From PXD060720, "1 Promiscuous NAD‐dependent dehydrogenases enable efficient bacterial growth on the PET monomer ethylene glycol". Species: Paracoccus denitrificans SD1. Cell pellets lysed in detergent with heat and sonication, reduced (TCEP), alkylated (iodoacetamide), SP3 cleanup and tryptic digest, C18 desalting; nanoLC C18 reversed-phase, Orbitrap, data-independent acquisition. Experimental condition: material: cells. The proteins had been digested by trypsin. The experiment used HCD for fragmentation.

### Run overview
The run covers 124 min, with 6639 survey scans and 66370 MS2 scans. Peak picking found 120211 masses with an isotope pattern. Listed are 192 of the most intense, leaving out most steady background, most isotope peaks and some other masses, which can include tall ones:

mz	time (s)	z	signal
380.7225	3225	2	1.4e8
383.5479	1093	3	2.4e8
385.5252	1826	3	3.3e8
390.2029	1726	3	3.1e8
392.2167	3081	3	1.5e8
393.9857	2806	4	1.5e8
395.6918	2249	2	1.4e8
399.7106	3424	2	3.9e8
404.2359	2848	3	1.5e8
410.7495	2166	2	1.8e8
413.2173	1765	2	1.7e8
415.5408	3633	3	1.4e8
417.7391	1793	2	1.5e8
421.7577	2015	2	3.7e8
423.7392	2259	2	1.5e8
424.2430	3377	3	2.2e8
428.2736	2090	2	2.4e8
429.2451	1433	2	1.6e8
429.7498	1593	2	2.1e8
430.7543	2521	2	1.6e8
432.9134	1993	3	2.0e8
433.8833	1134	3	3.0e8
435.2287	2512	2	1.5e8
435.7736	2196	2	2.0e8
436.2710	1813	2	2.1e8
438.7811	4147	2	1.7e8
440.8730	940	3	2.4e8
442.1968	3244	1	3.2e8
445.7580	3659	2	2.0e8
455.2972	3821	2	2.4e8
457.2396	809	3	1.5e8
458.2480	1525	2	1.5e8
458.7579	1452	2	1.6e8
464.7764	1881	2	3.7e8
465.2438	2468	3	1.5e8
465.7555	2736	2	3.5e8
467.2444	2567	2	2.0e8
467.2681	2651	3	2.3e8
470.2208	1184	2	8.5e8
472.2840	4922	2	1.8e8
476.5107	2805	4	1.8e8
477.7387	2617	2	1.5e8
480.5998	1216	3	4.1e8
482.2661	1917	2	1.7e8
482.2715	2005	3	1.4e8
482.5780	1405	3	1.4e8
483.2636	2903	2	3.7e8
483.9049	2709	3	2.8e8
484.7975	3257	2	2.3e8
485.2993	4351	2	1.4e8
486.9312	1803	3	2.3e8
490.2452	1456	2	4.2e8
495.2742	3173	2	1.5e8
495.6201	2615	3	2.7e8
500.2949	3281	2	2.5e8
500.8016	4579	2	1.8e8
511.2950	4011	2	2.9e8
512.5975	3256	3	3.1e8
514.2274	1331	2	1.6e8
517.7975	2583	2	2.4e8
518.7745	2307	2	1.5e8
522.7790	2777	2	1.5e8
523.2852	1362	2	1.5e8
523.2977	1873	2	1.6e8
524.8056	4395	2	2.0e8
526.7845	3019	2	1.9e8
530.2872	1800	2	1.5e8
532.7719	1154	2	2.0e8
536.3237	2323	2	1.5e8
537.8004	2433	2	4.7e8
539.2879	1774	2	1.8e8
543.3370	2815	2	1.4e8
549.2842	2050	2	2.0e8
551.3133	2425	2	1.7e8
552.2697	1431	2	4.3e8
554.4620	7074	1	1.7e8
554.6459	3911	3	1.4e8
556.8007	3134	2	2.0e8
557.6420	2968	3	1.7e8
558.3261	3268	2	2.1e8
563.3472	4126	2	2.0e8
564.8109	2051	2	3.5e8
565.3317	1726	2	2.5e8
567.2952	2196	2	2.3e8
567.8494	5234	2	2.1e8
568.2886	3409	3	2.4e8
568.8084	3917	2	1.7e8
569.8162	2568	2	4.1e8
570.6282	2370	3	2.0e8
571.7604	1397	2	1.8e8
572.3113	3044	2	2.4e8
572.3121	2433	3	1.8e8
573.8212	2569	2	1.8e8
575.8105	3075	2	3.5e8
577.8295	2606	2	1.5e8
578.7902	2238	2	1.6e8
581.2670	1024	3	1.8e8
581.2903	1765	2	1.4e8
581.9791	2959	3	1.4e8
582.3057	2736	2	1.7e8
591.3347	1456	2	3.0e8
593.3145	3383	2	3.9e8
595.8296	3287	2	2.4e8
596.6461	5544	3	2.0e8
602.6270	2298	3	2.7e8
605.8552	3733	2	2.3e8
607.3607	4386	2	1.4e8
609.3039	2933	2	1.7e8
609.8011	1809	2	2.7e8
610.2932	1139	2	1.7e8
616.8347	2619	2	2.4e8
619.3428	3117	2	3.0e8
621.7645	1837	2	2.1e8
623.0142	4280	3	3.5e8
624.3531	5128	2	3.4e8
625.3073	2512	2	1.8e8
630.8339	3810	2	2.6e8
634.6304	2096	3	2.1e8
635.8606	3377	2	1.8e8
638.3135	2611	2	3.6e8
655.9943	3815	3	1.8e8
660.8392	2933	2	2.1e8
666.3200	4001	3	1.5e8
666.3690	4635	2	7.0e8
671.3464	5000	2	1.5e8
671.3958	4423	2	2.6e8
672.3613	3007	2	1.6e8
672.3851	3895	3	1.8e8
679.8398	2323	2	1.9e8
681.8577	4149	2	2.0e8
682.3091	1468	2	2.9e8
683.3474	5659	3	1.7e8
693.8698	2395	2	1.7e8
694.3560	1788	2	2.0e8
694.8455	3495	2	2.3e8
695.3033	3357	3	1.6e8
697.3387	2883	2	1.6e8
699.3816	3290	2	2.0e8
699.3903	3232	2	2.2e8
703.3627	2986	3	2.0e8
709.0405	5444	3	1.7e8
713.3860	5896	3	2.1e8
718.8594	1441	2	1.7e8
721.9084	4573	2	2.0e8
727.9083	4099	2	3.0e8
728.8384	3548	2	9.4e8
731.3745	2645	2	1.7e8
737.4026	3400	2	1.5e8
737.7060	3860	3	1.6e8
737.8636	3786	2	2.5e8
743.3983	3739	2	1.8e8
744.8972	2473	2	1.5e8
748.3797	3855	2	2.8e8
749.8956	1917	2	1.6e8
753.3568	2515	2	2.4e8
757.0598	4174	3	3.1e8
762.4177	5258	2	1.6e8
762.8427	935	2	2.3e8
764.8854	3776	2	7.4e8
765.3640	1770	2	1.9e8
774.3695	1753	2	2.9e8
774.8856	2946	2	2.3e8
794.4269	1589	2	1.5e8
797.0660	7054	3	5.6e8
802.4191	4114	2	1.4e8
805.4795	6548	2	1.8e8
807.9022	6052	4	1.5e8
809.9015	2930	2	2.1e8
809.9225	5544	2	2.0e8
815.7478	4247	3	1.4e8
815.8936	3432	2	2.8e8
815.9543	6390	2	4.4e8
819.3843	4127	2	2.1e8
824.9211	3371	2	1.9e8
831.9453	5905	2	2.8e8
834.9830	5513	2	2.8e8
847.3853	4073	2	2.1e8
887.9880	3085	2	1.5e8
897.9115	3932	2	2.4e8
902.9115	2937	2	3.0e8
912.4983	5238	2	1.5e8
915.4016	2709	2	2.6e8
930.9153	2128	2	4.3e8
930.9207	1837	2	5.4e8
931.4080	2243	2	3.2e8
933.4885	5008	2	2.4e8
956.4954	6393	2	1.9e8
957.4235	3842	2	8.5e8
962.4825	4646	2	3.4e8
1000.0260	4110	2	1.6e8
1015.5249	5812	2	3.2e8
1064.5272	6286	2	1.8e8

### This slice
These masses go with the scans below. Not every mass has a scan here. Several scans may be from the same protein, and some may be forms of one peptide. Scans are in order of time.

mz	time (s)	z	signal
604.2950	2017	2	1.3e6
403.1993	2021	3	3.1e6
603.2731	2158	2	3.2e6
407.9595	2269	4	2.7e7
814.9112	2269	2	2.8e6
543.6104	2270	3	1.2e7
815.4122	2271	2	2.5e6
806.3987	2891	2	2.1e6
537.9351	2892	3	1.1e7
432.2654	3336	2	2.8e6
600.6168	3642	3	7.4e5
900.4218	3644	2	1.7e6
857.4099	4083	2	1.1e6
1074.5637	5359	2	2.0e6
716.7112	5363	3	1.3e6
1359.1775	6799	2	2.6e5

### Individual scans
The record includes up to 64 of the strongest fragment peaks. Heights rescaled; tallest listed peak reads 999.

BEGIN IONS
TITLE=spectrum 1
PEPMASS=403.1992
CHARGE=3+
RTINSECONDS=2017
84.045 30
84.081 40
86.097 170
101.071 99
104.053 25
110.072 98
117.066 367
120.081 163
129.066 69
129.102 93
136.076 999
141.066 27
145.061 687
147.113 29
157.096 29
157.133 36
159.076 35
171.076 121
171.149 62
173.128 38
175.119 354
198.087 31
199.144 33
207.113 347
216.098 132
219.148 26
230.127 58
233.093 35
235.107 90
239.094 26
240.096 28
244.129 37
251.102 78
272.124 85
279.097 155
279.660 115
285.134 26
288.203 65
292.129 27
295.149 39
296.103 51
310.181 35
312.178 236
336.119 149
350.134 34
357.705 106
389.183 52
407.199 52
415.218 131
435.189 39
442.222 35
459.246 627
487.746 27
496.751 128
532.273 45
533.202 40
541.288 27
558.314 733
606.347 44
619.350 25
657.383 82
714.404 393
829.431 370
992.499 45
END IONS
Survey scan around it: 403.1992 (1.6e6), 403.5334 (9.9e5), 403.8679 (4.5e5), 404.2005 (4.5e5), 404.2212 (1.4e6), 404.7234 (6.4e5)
Top candidate: SGAYDGVVFHR (prob. 0.99)
From: Peptidyl-prolyl cis-trans isomerase (Pden_1916, A1B3B6)
Annotation:
101.071 GA-28 internal
110.072 imm. H
117.066 a2
120.081 imm. F
129.066 GA internal
129.102 GV-28 internal
136.076 imm. Y
145.061 b2
157.096 GV internal
171.149 VV-28 internal
175.119 y1
198.087 b3-18
199.144 VV internal
207.113 AY-28 internal
216.098 b3
230.127 y3^2+
235.107 AY internal
251.102 YD-28 internal
272.124 DGV internal
279.097 YD internal
279.660 y4^2+
285.134 FH internal
292.129 GAY internal
295.149 y2-17
312.178 y2
336.119 YDG internal
350.134 AYD internal
357.705 y6^2+
415.218 y7^2+
435.189 YDGV internal
442.222 y3-17
459.246 y3
487.746 y8-18^2+
496.751 y8^2+
532.273 y9^2+
533.202 b6-18
541.288 y4-17
558.314 y4
657.383 y5
714.404 y6
829.431 y7
992.499 y8

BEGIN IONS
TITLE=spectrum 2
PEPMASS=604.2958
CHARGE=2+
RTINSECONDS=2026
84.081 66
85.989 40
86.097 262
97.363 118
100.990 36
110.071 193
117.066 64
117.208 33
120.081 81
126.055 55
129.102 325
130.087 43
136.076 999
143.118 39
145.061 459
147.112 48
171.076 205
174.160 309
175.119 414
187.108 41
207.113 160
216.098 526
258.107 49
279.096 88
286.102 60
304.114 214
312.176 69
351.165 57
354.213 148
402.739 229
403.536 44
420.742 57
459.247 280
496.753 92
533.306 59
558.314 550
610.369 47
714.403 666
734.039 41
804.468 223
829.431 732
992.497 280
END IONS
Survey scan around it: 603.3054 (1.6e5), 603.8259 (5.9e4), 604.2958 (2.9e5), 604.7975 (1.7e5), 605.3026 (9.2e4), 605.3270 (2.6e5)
Same neutral mass as scan 1, at another charge and at about the same time. The peaks in common include that scan's y1, y2, y3, y4, y6, y7, y8 and y8^2+.
Top candidate: SGAYDGVVFHR (prob. 0.99)
From: Peptidyl-prolyl cis-trans isomerase (Pden_1916, A1B3B6)
Annotation:
110.071 imm. H
117.066 a2
120.081 imm. F
136.076 imm. Y
145.061 b2
175.119 y1
216.098 b3
279.096 YD internal
312.176 y2
459.247 y3
496.753 y8^2+
558.314 y4
714.403 y6
829.431 y7
992.497 y8

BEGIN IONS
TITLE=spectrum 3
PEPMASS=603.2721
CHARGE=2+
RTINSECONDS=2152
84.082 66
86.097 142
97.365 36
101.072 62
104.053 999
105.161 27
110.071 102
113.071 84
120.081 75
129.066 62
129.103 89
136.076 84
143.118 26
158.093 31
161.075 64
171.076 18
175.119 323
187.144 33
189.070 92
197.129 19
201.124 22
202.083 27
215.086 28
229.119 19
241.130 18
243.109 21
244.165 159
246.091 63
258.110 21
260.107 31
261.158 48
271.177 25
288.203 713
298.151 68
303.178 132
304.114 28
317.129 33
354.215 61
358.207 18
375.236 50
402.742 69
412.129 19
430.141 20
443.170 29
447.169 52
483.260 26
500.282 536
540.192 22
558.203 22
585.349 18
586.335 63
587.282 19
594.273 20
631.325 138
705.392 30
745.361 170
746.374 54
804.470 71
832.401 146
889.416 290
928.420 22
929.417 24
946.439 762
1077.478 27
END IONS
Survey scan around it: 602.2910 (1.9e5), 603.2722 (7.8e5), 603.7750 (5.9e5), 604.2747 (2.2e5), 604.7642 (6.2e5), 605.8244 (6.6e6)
Top candidate: AGMGGSNMPDLR (prob. 0.99)
From: Peptidyl-prolyl cis-trans isomerase (Pden_1916, A1B3B6)
Annotation:
86.097 imm. L/I
101.072 a2
104.053 imm. M
129.066 b2
158.093 y1-17
161.075 GM-28 internal
175.119 y1
189.070 GM internal
201.124 DL-28 internal
202.083 SN internal
229.119 DL internal
246.091 NM internal
260.107 b3
271.177 y2-17
288.203 y2
317.129 b4
443.170 b6-18
483.260 y4-17
500.282 y4
558.203 b7-17
594.273 precursor-18^2+
631.325 y5
745.361 y6
832.401 y7
889.416 y8
928.420 y9-18
929.417 y9-17
946.439 y9
1077.478 y10

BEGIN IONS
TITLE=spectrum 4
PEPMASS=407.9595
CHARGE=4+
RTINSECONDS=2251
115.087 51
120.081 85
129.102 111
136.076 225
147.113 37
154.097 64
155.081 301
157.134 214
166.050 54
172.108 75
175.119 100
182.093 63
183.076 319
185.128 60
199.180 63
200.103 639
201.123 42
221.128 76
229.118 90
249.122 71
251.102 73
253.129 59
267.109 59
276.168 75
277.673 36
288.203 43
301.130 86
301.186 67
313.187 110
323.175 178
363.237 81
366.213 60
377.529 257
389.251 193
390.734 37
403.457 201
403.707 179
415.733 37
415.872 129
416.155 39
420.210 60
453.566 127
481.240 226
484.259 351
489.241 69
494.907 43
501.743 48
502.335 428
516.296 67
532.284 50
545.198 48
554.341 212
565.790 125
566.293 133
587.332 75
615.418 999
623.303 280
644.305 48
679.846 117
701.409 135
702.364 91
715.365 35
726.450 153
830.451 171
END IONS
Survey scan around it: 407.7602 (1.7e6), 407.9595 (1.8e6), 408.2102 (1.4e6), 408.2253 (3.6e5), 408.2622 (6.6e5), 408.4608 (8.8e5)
Top candidate: QAALDYHEFPRPGK (prob. 0.99)
From: Malate dehydrogenase (Oxaloacetate-decarboxylating) (NADP(+))., Phosphate acetyltransferase (Pden_2224, A1B472)
Annotation:
120.081 imm. F
129.102 y1-18
136.076 imm. Y
147.113 y1
155.081 PG internal
157.134 AL-28 internal
172.108 a2
182.093 b2-18
183.076 b2-17
185.128 AL internal
200.103 b2
201.123 LD-28 internal
229.118 LD internal
253.129 b3-18
267.109 HE internal
277.673 y5^2+
301.130 YH internal
301.186 y3
323.175 y8^3+
366.213 b4-18
377.529 y9^3+
403.457 precursor-18^4+
403.707 precursor-17^4+
415.733 y7^2+
415.872 y10^3+
416.155 DYH internal
453.566 y11^3+
481.240 b5-18
484.259 y8^2+
494.907 b13^3+
545.198 DYHE internal
554.341 y5
565.790 y9^2+
566.293 y9^2+ M+1
623.303 y10^2+
644.305 b6-18
679.846 y11^2+
701.409 y6
715.365 y12^2+
830.451 y7
Apparently also in the isolation window: AQLLLTR, charge 2, m/z 407.76; its peaks: y1 175.119, y2 276.168, b3 313.187, y3 389.251, y4 502.335, y5 615.418

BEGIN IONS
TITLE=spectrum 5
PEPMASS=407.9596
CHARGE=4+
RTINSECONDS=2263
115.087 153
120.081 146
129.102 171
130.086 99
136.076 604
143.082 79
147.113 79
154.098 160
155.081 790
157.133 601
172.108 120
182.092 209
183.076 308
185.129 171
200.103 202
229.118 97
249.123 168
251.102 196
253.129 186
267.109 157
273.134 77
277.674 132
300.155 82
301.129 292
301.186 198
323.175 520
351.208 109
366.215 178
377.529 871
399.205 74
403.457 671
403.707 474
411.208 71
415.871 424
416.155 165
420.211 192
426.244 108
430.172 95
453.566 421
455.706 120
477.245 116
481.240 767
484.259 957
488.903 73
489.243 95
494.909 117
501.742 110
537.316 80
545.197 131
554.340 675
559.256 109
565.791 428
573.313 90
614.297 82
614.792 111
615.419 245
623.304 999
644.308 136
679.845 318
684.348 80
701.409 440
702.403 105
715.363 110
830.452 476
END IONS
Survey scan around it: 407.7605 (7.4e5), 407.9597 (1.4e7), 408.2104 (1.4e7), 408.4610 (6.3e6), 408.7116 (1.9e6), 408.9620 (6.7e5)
Same precursor as scan 4 and at about the same time. The peaks in common include that scan's y8^3+, y9^2+, y9^3+, y10^2+, y10^3+, y11^2+, y11^3+ and y12^2+.
Top candidate: QAALDYHEFPRPGK (prob. 0.99)
From: Malate dehydrogenase (Oxaloacetate-decarboxylating) (NADP(+))., Phosphate acetyltransferase (Pden_2224, A1B472)
Annotation:
115.087 AA-28 internal
120.081 imm. F
129.102 y1-18
130.086 y1-17
136.076 imm. Y
143.082 AA internal
147.113 y1
155.081 PG internal
157.133 AL-28 internal
172.108 a2
182.092 b2-18
183.076 b2-17
185.129 AL internal
200.103 b2
229.118 LD internal
253.129 b3-18
267.109 HE internal
273.134 YH-28 internal
277.674 y5^2+
300.155 ALD internal
301.129 YH internal
301.186 y3
323.175 y8^3+
351.208 y6^2+
366.215 b4-18
377.529 y9^3+
403.457 precursor-18^4+
403.707 precursor-17^4+
415.871 y10^3+
416.155 DYH internal
430.172 YHE internal
453.566 y11^3+
455.706 b8-18^2+
477.245 y12^3+
481.240 b5-18
484.259 y8^2+
494.909 b13^3+
537.316 y5-17
545.197 DYHE internal
554.340 y5
565.791 y9^2+
614.297 y10-18^2+
614.792 y10-17^2+
623.304 y10^2+
644.308 b6-18
679.845 y11^2+
701.409 y6
715.363 y12^2+
830.452 y7

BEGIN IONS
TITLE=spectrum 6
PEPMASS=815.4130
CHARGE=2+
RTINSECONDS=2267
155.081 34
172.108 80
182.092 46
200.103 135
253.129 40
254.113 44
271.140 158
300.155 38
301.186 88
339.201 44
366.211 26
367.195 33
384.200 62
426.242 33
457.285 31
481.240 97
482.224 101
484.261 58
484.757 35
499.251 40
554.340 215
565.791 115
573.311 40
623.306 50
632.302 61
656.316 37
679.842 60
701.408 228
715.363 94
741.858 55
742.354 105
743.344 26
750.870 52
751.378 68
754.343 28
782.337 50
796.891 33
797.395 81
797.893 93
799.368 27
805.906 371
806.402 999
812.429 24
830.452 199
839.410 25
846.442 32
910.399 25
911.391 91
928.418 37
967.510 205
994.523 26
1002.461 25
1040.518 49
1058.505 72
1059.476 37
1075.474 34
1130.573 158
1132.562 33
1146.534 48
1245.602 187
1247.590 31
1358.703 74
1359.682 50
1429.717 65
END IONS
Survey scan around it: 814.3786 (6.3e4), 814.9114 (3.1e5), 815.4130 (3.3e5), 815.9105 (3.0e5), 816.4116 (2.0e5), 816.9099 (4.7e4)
Top candidate: QAALDYHEFPRPGK via the M+1 peak (prob. 0.99)
From: Malate dehydrogenase (Oxaloacetate-decarboxylating) (NADP(+))., Phosphate acetyltransferase (Pden_2224, A1B472)
Annotation:
155.081 PG internal
172.108 a2
182.092 b2-18
200.103 b2
253.129 b3-18
254.113 b3-17
271.140 b3
300.155 ALD internal
301.186 y3
366.211 b4-18
367.195 b4-17
457.285 y4
481.240 b5-18
482.224 b5-17
484.261 y8^2+
499.251 b5
554.340 y5
565.791 y9^2+
623.306 y10^2+
656.316 b11-17^2+
679.842 y11^2+
701.408 y6
715.363 y12^2+
741.858 b13^2+
742.354 b13^2+ M+1
782.337 b7-17
799.368 b7
805.906 precursor-18^2+
806.402 precursor-17^2+
830.452 y7
910.399 b8-18
911.391 b8-17
928.418 b8
967.510 y8
1075.474 b9
1130.573 y9
1245.602 y10
1429.717 y12

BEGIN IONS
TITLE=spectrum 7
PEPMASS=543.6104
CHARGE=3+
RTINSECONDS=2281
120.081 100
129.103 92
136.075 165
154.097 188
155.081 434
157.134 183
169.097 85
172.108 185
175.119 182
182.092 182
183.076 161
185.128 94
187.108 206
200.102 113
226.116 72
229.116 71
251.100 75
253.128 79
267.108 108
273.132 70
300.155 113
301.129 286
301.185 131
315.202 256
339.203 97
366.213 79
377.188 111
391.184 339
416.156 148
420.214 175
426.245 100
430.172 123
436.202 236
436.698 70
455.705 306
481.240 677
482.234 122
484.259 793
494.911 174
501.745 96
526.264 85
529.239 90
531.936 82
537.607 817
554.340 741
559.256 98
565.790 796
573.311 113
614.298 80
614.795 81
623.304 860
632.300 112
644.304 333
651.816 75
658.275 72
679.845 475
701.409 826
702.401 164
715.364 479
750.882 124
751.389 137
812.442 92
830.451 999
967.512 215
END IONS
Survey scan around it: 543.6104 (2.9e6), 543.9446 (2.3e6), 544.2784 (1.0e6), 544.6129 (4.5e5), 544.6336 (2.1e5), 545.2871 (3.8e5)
Same neutral mass as scan 5, in a different charge state and at about the same time. The peaks in common include that scan's y5, y6, y7, y8^2+, y9^2+, y10^2+, y11^2+ and y12^2+.
Top candidate: QAALDYHEFPRPGK (prob. 0.99)
From: Malate dehydrogenase (Oxaloacetate-decarboxylating) (NADP(+))., Phosphate acetyltransferase (Pden_2224, A1B472)
Annotation:
120.081 imm. F
129.103 y1-18
136.075 imm. Y
155.081 PG internal
157.134 AL-28 internal
172.108 a2
182.092 b2-18
183.076 b2-17
185.128 AL internal
187.108 y2-17
200.102 b2
229.116 LD internal
253.128 b3-18
267.108 HE internal
273.132 YH-28 internal
300.155 ALD internal
301.129 YH internal
301.185 y3
366.213 b4-18
391.184 b7-18^2+
416.156 DYH internal
430.172 YHE internal
455.705 b8-18^2+
481.240 b5-18
484.259 y8^2+
529.239 b9-18^2+
537.607 precursor-18^3+
554.340 y5
565.790 y9^2+
614.298 y10-18^2+
614.795 y10-17^2+
623.304 y10^2+
644.304 b6-18
679.845 y11^2+
701.409 y6
715.364 y12^2+
750.882 y13^2+
751.389 y13^2+ M+1
812.442 y7-18
830.451 y7
967.512 y8

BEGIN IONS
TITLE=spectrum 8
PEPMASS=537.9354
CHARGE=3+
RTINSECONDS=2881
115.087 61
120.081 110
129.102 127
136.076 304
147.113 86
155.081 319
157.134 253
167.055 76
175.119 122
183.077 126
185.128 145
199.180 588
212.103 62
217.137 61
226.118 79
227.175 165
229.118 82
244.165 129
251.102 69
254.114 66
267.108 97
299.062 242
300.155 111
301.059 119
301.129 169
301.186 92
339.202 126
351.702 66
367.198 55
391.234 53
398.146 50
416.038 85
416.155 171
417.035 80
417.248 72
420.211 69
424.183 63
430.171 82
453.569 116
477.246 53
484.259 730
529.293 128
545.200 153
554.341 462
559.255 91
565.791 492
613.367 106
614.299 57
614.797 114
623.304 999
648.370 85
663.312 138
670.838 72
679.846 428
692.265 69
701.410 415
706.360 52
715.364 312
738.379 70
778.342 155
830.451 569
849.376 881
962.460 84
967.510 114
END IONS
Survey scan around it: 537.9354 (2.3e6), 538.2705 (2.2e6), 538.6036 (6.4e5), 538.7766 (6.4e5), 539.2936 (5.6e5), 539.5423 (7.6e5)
Relative to scan 4, this peptide measures about 17.02 Da lighter. Shared peaks include scan 4's y6, y7, y8^2+, y9^2+, y10^2+, y11^2+, y11^3+ and y12^2+. Shifted by that mass: that scan's b2 to 183.077.
Top candidate: [Gln->pyro-Glu]-QAALDYHEFPRPGK (prob. 0.99)
From: Malate dehydrogenase (Oxaloacetate-decarboxylating) (NADP(+))., Phosphate acetyltransferase (Pden_2224, A1B472)
Annotation:
120.081 imm. F
129.102 y1-18
136.076 imm. Y
147.113 y1
155.081 a2
157.134 AL-28 internal
183.077 b2
185.128 AL internal
226.118 a3
229.118 LD internal
254.114 b3
267.108 HE internal
300.155 ALD internal
301.129 YH internal
301.186 y3
339.202 a4
367.198 b4
416.155 DYH internal
430.171 YHE internal
453.569 y11^3+
477.246 y12^3+
484.259 y8^2+
545.200 DYHE internal
554.341 y5
565.791 y9^2+
614.299 y10-18^2+
614.797 y10-17^2+
623.304 y10^2+
670.838 y11-18^2+
679.846 y11^2+
701.410 y6
706.360 y12-18^2+
715.364 y12^2+
830.451 y7
967.510 y8

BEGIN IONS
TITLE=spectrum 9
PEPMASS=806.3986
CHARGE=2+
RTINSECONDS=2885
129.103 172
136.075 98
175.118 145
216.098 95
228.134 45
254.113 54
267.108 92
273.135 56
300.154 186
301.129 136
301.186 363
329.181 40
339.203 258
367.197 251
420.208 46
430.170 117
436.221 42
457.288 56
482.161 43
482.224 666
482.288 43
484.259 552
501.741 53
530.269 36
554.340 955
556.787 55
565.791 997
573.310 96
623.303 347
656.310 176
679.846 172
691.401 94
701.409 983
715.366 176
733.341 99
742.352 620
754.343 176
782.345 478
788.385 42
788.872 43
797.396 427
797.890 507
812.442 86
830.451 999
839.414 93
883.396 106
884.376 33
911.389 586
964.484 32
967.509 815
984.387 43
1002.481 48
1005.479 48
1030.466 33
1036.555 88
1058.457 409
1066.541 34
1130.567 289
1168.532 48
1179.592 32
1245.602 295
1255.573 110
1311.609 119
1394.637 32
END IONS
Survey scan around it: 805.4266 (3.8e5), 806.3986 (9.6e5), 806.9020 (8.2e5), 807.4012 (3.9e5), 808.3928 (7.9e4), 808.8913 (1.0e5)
The same neutral mass as scan 8, at another charge and at about the same time. Recurring here: scan 8's y6, y7, y8, y8^2+, y9^2+, y10^2+, y11^2+ and y12^2+.
Top candidate: [Gln->pyro-Glu]-QAALDYHEFPRPGK (prob. 0.99)
From: Malate dehydrogenase (Oxaloacetate-decarboxylating) (NADP(+))., Phosphate acetyltransferase (Pden_2224, A1B472)
Annotation:
129.103 y1-18
136.075 imm. Y
254.113 b3
267.108 HE internal
273.135 YH-28 internal
300.154 ALD internal
301.129 YH internal
301.186 y3
339.203 a4
367.197 b4
430.170 YHE internal
457.288 y4
482.224 b5
484.259 y8^2+
530.269 EFPR internal
554.340 y5
556.787 y9-18^2+
565.791 y9^2+
623.303 y10^2+
656.310 b11^2+
679.846 y11^2+
701.409 y6
715.366 y12^2+
733.341 b13^2+
782.345 b7
797.396 precursor-18^2+
797.890 precursor-17^2+
812.442 y7-18
830.451 y7
883.396 a8
911.389 b8
967.509 y8
1030.466 a9
1058.457 b9
1130.567 y9
1245.602 y10
1311.609 b11

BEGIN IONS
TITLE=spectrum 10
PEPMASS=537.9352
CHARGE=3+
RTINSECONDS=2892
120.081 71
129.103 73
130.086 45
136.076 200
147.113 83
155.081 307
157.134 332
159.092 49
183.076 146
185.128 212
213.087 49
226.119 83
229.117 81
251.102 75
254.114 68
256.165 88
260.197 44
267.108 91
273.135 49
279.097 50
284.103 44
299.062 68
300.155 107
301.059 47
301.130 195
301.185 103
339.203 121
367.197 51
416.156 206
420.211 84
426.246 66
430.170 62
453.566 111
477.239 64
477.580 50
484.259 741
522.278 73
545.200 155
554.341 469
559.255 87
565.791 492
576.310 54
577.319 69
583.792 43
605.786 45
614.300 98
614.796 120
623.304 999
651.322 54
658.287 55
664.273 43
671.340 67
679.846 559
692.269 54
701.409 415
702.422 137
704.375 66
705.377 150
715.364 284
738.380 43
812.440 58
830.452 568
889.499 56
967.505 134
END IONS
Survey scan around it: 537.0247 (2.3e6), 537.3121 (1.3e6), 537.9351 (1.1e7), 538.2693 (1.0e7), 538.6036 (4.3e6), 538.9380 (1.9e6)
Same precursor as scan 8 and at about the same time. Recurring here: scan 8's y7, y8, y8^2+, y9^2+, y10^2+, y11^2+, y11^3+ and y12^2+.
Top candidate: [Gln->pyro-Glu]-QAALDYHEFPRPGK (prob. 0.99)
From: Malate dehydrogenase (Oxaloacetate-decarboxylating) (NADP(+))., Phosphate acetyltransferase (Pden_2224, A1B472)
Annotation:
120.081 imm. F
129.103 y1-18
130.086 y1-17
136.076 imm. Y
147.113 y1
155.081 a2
157.134 AL-28 internal
183.076 b2
185.128 AL internal
226.119 a3
229.117 LD internal
251.102 DY-28 internal
254.114 b3
256.165 AAL internal
267.108 HE internal
273.135 YH-28 internal
279.097 DY internal
300.155 ALD internal
301.130 YH internal
301.185 y3
339.203 a4
367.197 b4
416.156 DYH internal
430.170 YHE internal
453.566 y11^3+
484.259 y8^2+
545.200 DYHE internal
554.341 y5
565.791 y9^2+
614.300 y10-18^2+
614.796 y10-17^2+
623.304 y10^2+
679.846 y11^2+
701.409 y6
715.364 y12^2+
812.440 y7-18
830.452 y7
967.505 y8

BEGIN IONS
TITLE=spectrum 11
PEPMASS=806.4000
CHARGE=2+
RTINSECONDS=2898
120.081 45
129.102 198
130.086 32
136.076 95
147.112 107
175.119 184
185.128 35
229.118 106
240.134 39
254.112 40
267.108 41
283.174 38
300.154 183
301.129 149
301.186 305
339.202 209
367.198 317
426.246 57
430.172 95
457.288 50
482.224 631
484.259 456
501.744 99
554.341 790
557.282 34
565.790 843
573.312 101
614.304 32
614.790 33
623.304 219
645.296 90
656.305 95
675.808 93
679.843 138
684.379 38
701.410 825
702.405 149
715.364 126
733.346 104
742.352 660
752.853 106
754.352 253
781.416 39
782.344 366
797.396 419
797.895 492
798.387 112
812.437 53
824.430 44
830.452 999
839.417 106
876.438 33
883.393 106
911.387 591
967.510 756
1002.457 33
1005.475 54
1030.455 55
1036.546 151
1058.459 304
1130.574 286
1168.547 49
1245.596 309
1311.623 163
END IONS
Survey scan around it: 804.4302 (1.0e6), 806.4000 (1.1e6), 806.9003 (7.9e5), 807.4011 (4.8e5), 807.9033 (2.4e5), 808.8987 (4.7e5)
The same neutral mass as scan 8, at another charge and at about the same time. Shared peaks include that scan's y6, y7, y8, y8^2+, y9^2+, y10^2+, y11^2+ and y12^2+.
Top candidate: [Gln->pyro-Glu]-QAALDYHEFPRPGK (prob. 0.99)
From: Malate dehydrogenase (Oxaloacetate-decarboxylating) (NADP(+))., Phosphate acetyltransferase (Pden_2224, A1B472)
Annotation:
120.081 imm. F
129.102 y1-18
130.086 y1-17
136.076 imm. Y
147.112 y1
185.128 AL internal
229.118 LD internal
254.112 b3
267.108 HE internal
283.174 y3-18
300.154 ALD internal
301.129 YH internal
301.186 y3
339.202 a4
367.198 b4
430.172 YHE internal
457.288 y4
482.224 b5
484.259 y8^2+
554.341 y5
557.282 y9-17^2+
565.790 y9^2+
614.304 y10-18^2+
614.790 y10-17^2+
623.304 y10^2+
656.305 b11^2+
679.843 y11^2+
684.379 y6-17
701.410 y6
715.364 y12^2+
733.346 b13^2+
754.352 a7
782.344 b7
797.396 precursor-18^2+
797.895 precursor-18^2+ M+1
812.437 y7-18
830.452 y7
883.393 a8
911.387 b8
967.510 y8
1058.459 b9
1130.574 y9
1245.596 y10
1311.623 b11

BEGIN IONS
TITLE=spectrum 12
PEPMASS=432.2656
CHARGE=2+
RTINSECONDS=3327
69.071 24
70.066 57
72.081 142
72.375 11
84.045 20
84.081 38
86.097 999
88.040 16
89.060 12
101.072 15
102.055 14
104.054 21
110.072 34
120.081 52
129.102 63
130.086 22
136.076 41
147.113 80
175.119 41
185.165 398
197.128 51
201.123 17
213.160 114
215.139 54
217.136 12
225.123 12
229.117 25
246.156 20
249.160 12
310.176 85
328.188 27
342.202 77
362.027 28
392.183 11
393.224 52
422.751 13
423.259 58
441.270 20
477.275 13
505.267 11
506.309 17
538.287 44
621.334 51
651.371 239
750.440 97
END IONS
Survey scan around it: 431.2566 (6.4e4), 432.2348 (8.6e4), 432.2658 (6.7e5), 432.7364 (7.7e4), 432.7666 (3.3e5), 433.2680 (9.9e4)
Top candidate: IVLDLYK (prob. 0.99)
From: Peptidyl-prolyl cis-trans isomerase (Pden_1916, A1B3B6)
Annotation:
72.081 imm. V
84.081 imm. K-17
86.097 imm. L/I
88.040 imm. D
129.102 y1-18
130.086 y1-17
136.076 imm. Y
147.113 y1
185.165 a2
201.123 LD-28 internal
213.160 b2
229.117 LD internal
310.176 y2
328.188 VLD internal
342.202 LDL internal
392.183 DLY internal
423.259 y3
441.270 b4
505.267 LDLY internal
538.287 y4
651.371 y5
750.440 y6

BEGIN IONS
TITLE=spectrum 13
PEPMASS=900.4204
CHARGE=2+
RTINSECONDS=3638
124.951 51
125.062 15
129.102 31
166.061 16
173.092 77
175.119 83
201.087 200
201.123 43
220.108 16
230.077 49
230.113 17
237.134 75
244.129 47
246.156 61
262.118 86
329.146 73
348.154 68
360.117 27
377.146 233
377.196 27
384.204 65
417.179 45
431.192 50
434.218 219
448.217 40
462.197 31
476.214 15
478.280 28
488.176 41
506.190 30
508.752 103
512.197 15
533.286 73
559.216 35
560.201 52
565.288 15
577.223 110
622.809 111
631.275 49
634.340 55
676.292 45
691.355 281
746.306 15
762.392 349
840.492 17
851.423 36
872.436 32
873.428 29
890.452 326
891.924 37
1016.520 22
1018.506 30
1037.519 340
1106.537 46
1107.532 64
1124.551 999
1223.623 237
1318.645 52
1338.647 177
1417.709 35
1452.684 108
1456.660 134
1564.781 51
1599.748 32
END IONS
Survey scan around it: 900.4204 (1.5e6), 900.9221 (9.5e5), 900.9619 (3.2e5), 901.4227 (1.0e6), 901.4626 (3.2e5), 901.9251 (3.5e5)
Top candidate: AEFNDVSFQAGTVGMAR (prob. 0.99)
From: Peptidyl-prolyl cis-trans isomerase (Pden_1916, A1B3B6)
Annotation:
173.092 a2
175.119 y1
201.087 b2
201.123 TV internal
230.077 ND internal
230.113 AGT internal
246.156 y2
262.118 FN internal
329.146 NDV internal
348.154 b3
377.146 FND internal
377.196 y3
434.218 y4
462.197 b4
476.214 FNDV internal
506.190 EFND internal
533.286 y5
559.216 b5-18
560.201 b5-17
577.223 b5
676.292 b6
691.355 y7
746.306 b7-17
762.392 y8
872.436 y9-18
873.428 y9-17
890.452 y9
1037.519 y10
1106.537 y11-18
1107.532 y11-17
1124.551 y11
1223.623 y12
1338.647 y13
1452.684 y14
1599.748 y15

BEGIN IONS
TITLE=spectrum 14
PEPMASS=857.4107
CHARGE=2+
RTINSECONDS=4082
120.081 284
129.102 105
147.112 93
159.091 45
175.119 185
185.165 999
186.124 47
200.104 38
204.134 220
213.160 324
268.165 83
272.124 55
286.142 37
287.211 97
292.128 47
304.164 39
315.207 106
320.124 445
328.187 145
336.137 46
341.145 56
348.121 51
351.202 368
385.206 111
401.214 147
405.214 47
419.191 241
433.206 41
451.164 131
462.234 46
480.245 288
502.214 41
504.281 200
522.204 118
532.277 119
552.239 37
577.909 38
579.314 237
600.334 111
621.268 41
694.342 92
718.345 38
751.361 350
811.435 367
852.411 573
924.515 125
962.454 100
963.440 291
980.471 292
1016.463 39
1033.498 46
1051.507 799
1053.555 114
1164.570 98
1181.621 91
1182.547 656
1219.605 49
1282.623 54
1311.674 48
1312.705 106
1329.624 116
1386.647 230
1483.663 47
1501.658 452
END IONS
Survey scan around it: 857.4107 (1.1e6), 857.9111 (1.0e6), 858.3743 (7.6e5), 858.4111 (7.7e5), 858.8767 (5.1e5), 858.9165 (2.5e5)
Top candidate: VIDGFMAQTGDVEFGK (prob. 0.99)
From: Peptidyl-prolyl cis-trans isomerase (Pden_1916, A1B3B6)
Annotation:
120.081 imm. F
129.102 y1-18
147.112 y1
185.165 a2
186.124 y2-18
200.104 AQ internal
204.134 y2
213.160 b2
272.124 GDV internal
286.142 IDG internal
320.124 DGF internal
328.187 b3
336.137 GFM internal
351.202 y3
385.206 b4
433.206 IDGF internal
451.164 DGFM internal
462.234 y4-18
480.245 y4
504.281 a5
532.277 b5
579.314 y5
694.342 y6
751.361 y7
852.411 y8
962.454 y9-18
963.440 y9-17
980.471 y9
1033.498 y10-18
1051.507 y10
1182.547 y11
1329.624 y12
1386.647 y13
1483.663 y14-18
1501.658 y14

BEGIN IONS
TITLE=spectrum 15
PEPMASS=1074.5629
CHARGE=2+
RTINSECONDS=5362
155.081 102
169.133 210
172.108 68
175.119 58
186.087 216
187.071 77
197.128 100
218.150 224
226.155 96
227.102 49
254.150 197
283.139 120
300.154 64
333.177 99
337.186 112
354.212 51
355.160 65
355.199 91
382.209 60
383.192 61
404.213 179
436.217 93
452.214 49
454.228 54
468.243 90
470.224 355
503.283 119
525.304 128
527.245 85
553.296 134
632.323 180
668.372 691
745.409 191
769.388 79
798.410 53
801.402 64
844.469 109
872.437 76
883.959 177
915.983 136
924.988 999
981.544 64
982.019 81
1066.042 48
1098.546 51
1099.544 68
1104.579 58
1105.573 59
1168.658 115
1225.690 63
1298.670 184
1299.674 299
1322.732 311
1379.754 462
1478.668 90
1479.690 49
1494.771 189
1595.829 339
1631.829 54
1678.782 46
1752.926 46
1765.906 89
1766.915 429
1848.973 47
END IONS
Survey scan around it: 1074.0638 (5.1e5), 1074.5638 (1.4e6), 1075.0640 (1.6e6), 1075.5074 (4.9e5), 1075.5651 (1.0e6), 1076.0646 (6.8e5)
Top candidate: EGLPGVTDGPGPNLVIEVADAK (prob. 0.99)
From: Peptidyl-prolyl cis-trans isomerase (Pden_1916, A1B3B6)
Annotation:
155.081 PG internal
187.071 b2
218.150 y2
254.150 PGV internal
300.154 b3
333.177 y3
355.199 PGVT internal
382.209 GPNL internal
404.213 y4
436.217 b5-18
454.228 b5
470.224 PGVTD internal
503.283 y5
525.304 a6
527.245 PGVTDG internal
553.296 b6
632.323 y6
745.409 y7
798.410 y16^2+
844.469 y8
915.983 y19-18^2+
924.988 y19^2+
1066.042 precursor-17^2+
1168.658 y11
1225.690 y12
1322.732 y13
1379.754 y14
1494.771 y15
1595.829 y16
1848.973 y19

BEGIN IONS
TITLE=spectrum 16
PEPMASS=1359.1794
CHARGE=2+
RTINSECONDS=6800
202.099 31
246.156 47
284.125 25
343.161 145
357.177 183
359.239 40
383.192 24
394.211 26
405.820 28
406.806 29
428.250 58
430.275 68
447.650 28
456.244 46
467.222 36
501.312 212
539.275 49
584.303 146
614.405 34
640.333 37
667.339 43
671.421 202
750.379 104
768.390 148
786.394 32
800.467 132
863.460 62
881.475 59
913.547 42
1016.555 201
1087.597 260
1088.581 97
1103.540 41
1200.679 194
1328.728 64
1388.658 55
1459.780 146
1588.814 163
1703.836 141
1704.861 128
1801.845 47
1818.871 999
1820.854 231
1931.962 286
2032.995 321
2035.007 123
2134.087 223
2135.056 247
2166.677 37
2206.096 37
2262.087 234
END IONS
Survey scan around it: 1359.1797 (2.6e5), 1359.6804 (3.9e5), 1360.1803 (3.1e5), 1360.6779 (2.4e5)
Top candidate: GALDTGATQINDEMKVACVEAIAGLAR (prob. 0.60)
From: a variant or close relative of Malate dehydrogenase (Oxaloacetate-decarboxylating) (NADP(+))., Phosphate acetyltransferase (Pden_2224, A1B472), if the peptide is right
Annotation:
246.156 y2
343.161 IND internal
357.177 b4
359.239 y3
671.421 y7
800.467 y8

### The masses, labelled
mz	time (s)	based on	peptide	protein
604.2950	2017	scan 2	SGAYDGVVFHR	Peptidyl-prolyl cis-trans isomerase (A1B3B6)
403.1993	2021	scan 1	SGAYDGVVFHR	Peptidyl-prolyl cis-trans isomerase (A1B3B6)
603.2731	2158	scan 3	AGMGGSNMPDLR	Peptidyl-prolyl cis-trans isomerase (A1B3B6)
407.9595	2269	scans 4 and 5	QAALDYHEFPRPGK	Malate dehydrogenase (Oxaloacetate-decarboxylating) (NADP(+))., Phosphate acetyltransferase (A1B472)
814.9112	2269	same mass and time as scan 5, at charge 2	QAALDYHEFPRPGK	Malate dehydrogenase (Oxaloacetate-decarboxylating) (NADP(+))., Phosphate acetyltransferase (A1B472)
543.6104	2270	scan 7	QAALDYHEFPRPGK	Malate dehydrogenase (Oxaloacetate-decarboxylating) (NADP(+))., Phosphate acetyltransferase (A1B472)
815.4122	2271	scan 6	QAALDYHEFPRPGK via the M+1 peak	Malate dehydrogenase (Oxaloacetate-decarboxylating) (NADP(+))., Phosphate acetyltransferase (A1B472)
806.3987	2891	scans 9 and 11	[Gln->pyro-Glu]-QAALDYHEFPRPGK	Malate dehydrogenase (Oxaloacetate-decarboxylating) (NADP(+))., Phosphate acetyltransferase (A1B472)
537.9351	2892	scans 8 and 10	[Gln->pyro-Glu]-QAALDYHEFPRPGK	Malate dehydrogenase (Oxaloacetate-decarboxylating) (NADP(+))., Phosphate acetyltransferase (A1B472)
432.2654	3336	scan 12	IVLDLYK	Peptidyl-prolyl cis-trans isomerase (A1B3B6)
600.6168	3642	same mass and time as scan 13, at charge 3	AEFNDVSFQAGTVGMAR	Peptidyl-prolyl cis-trans isomerase (A1B3B6)
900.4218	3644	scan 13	AEFNDVSFQAGTVGMAR	Peptidyl-prolyl cis-trans isomerase (A1B3B6)
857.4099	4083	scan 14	VIDGFMAQTGDVEFGK	Peptidyl-prolyl cis-trans isomerase (A1B3B6)
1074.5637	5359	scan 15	EGLPGVTDGPGPNLVIEVADAK	Peptidyl-prolyl cis-trans isomerase (A1B3B6)
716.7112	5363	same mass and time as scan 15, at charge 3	EGLPGVTDGPGPNLVIEVADAK	Peptidyl-prolyl cis-trans isomerase (A1B3B6)
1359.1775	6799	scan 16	GALDTGATQINDEMKVACVEAIAGLAR (uncertain)	a variant or close relative of Malate dehydrogenase (Oxaloacetate-decarboxylating) (NADP(+))., Phosphate acetyltransferase (A1B472), if the peptide is right

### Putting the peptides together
- Scans 1, 2, 3, 12, 13, 14 and 15: 6 peptides of Peptidyl-prolyl cis-trans isomerase (Pden_1916, A1B3B6). These scans cover residues 20-41, 48-54, 70-96 and 104-132 of its 197 residues.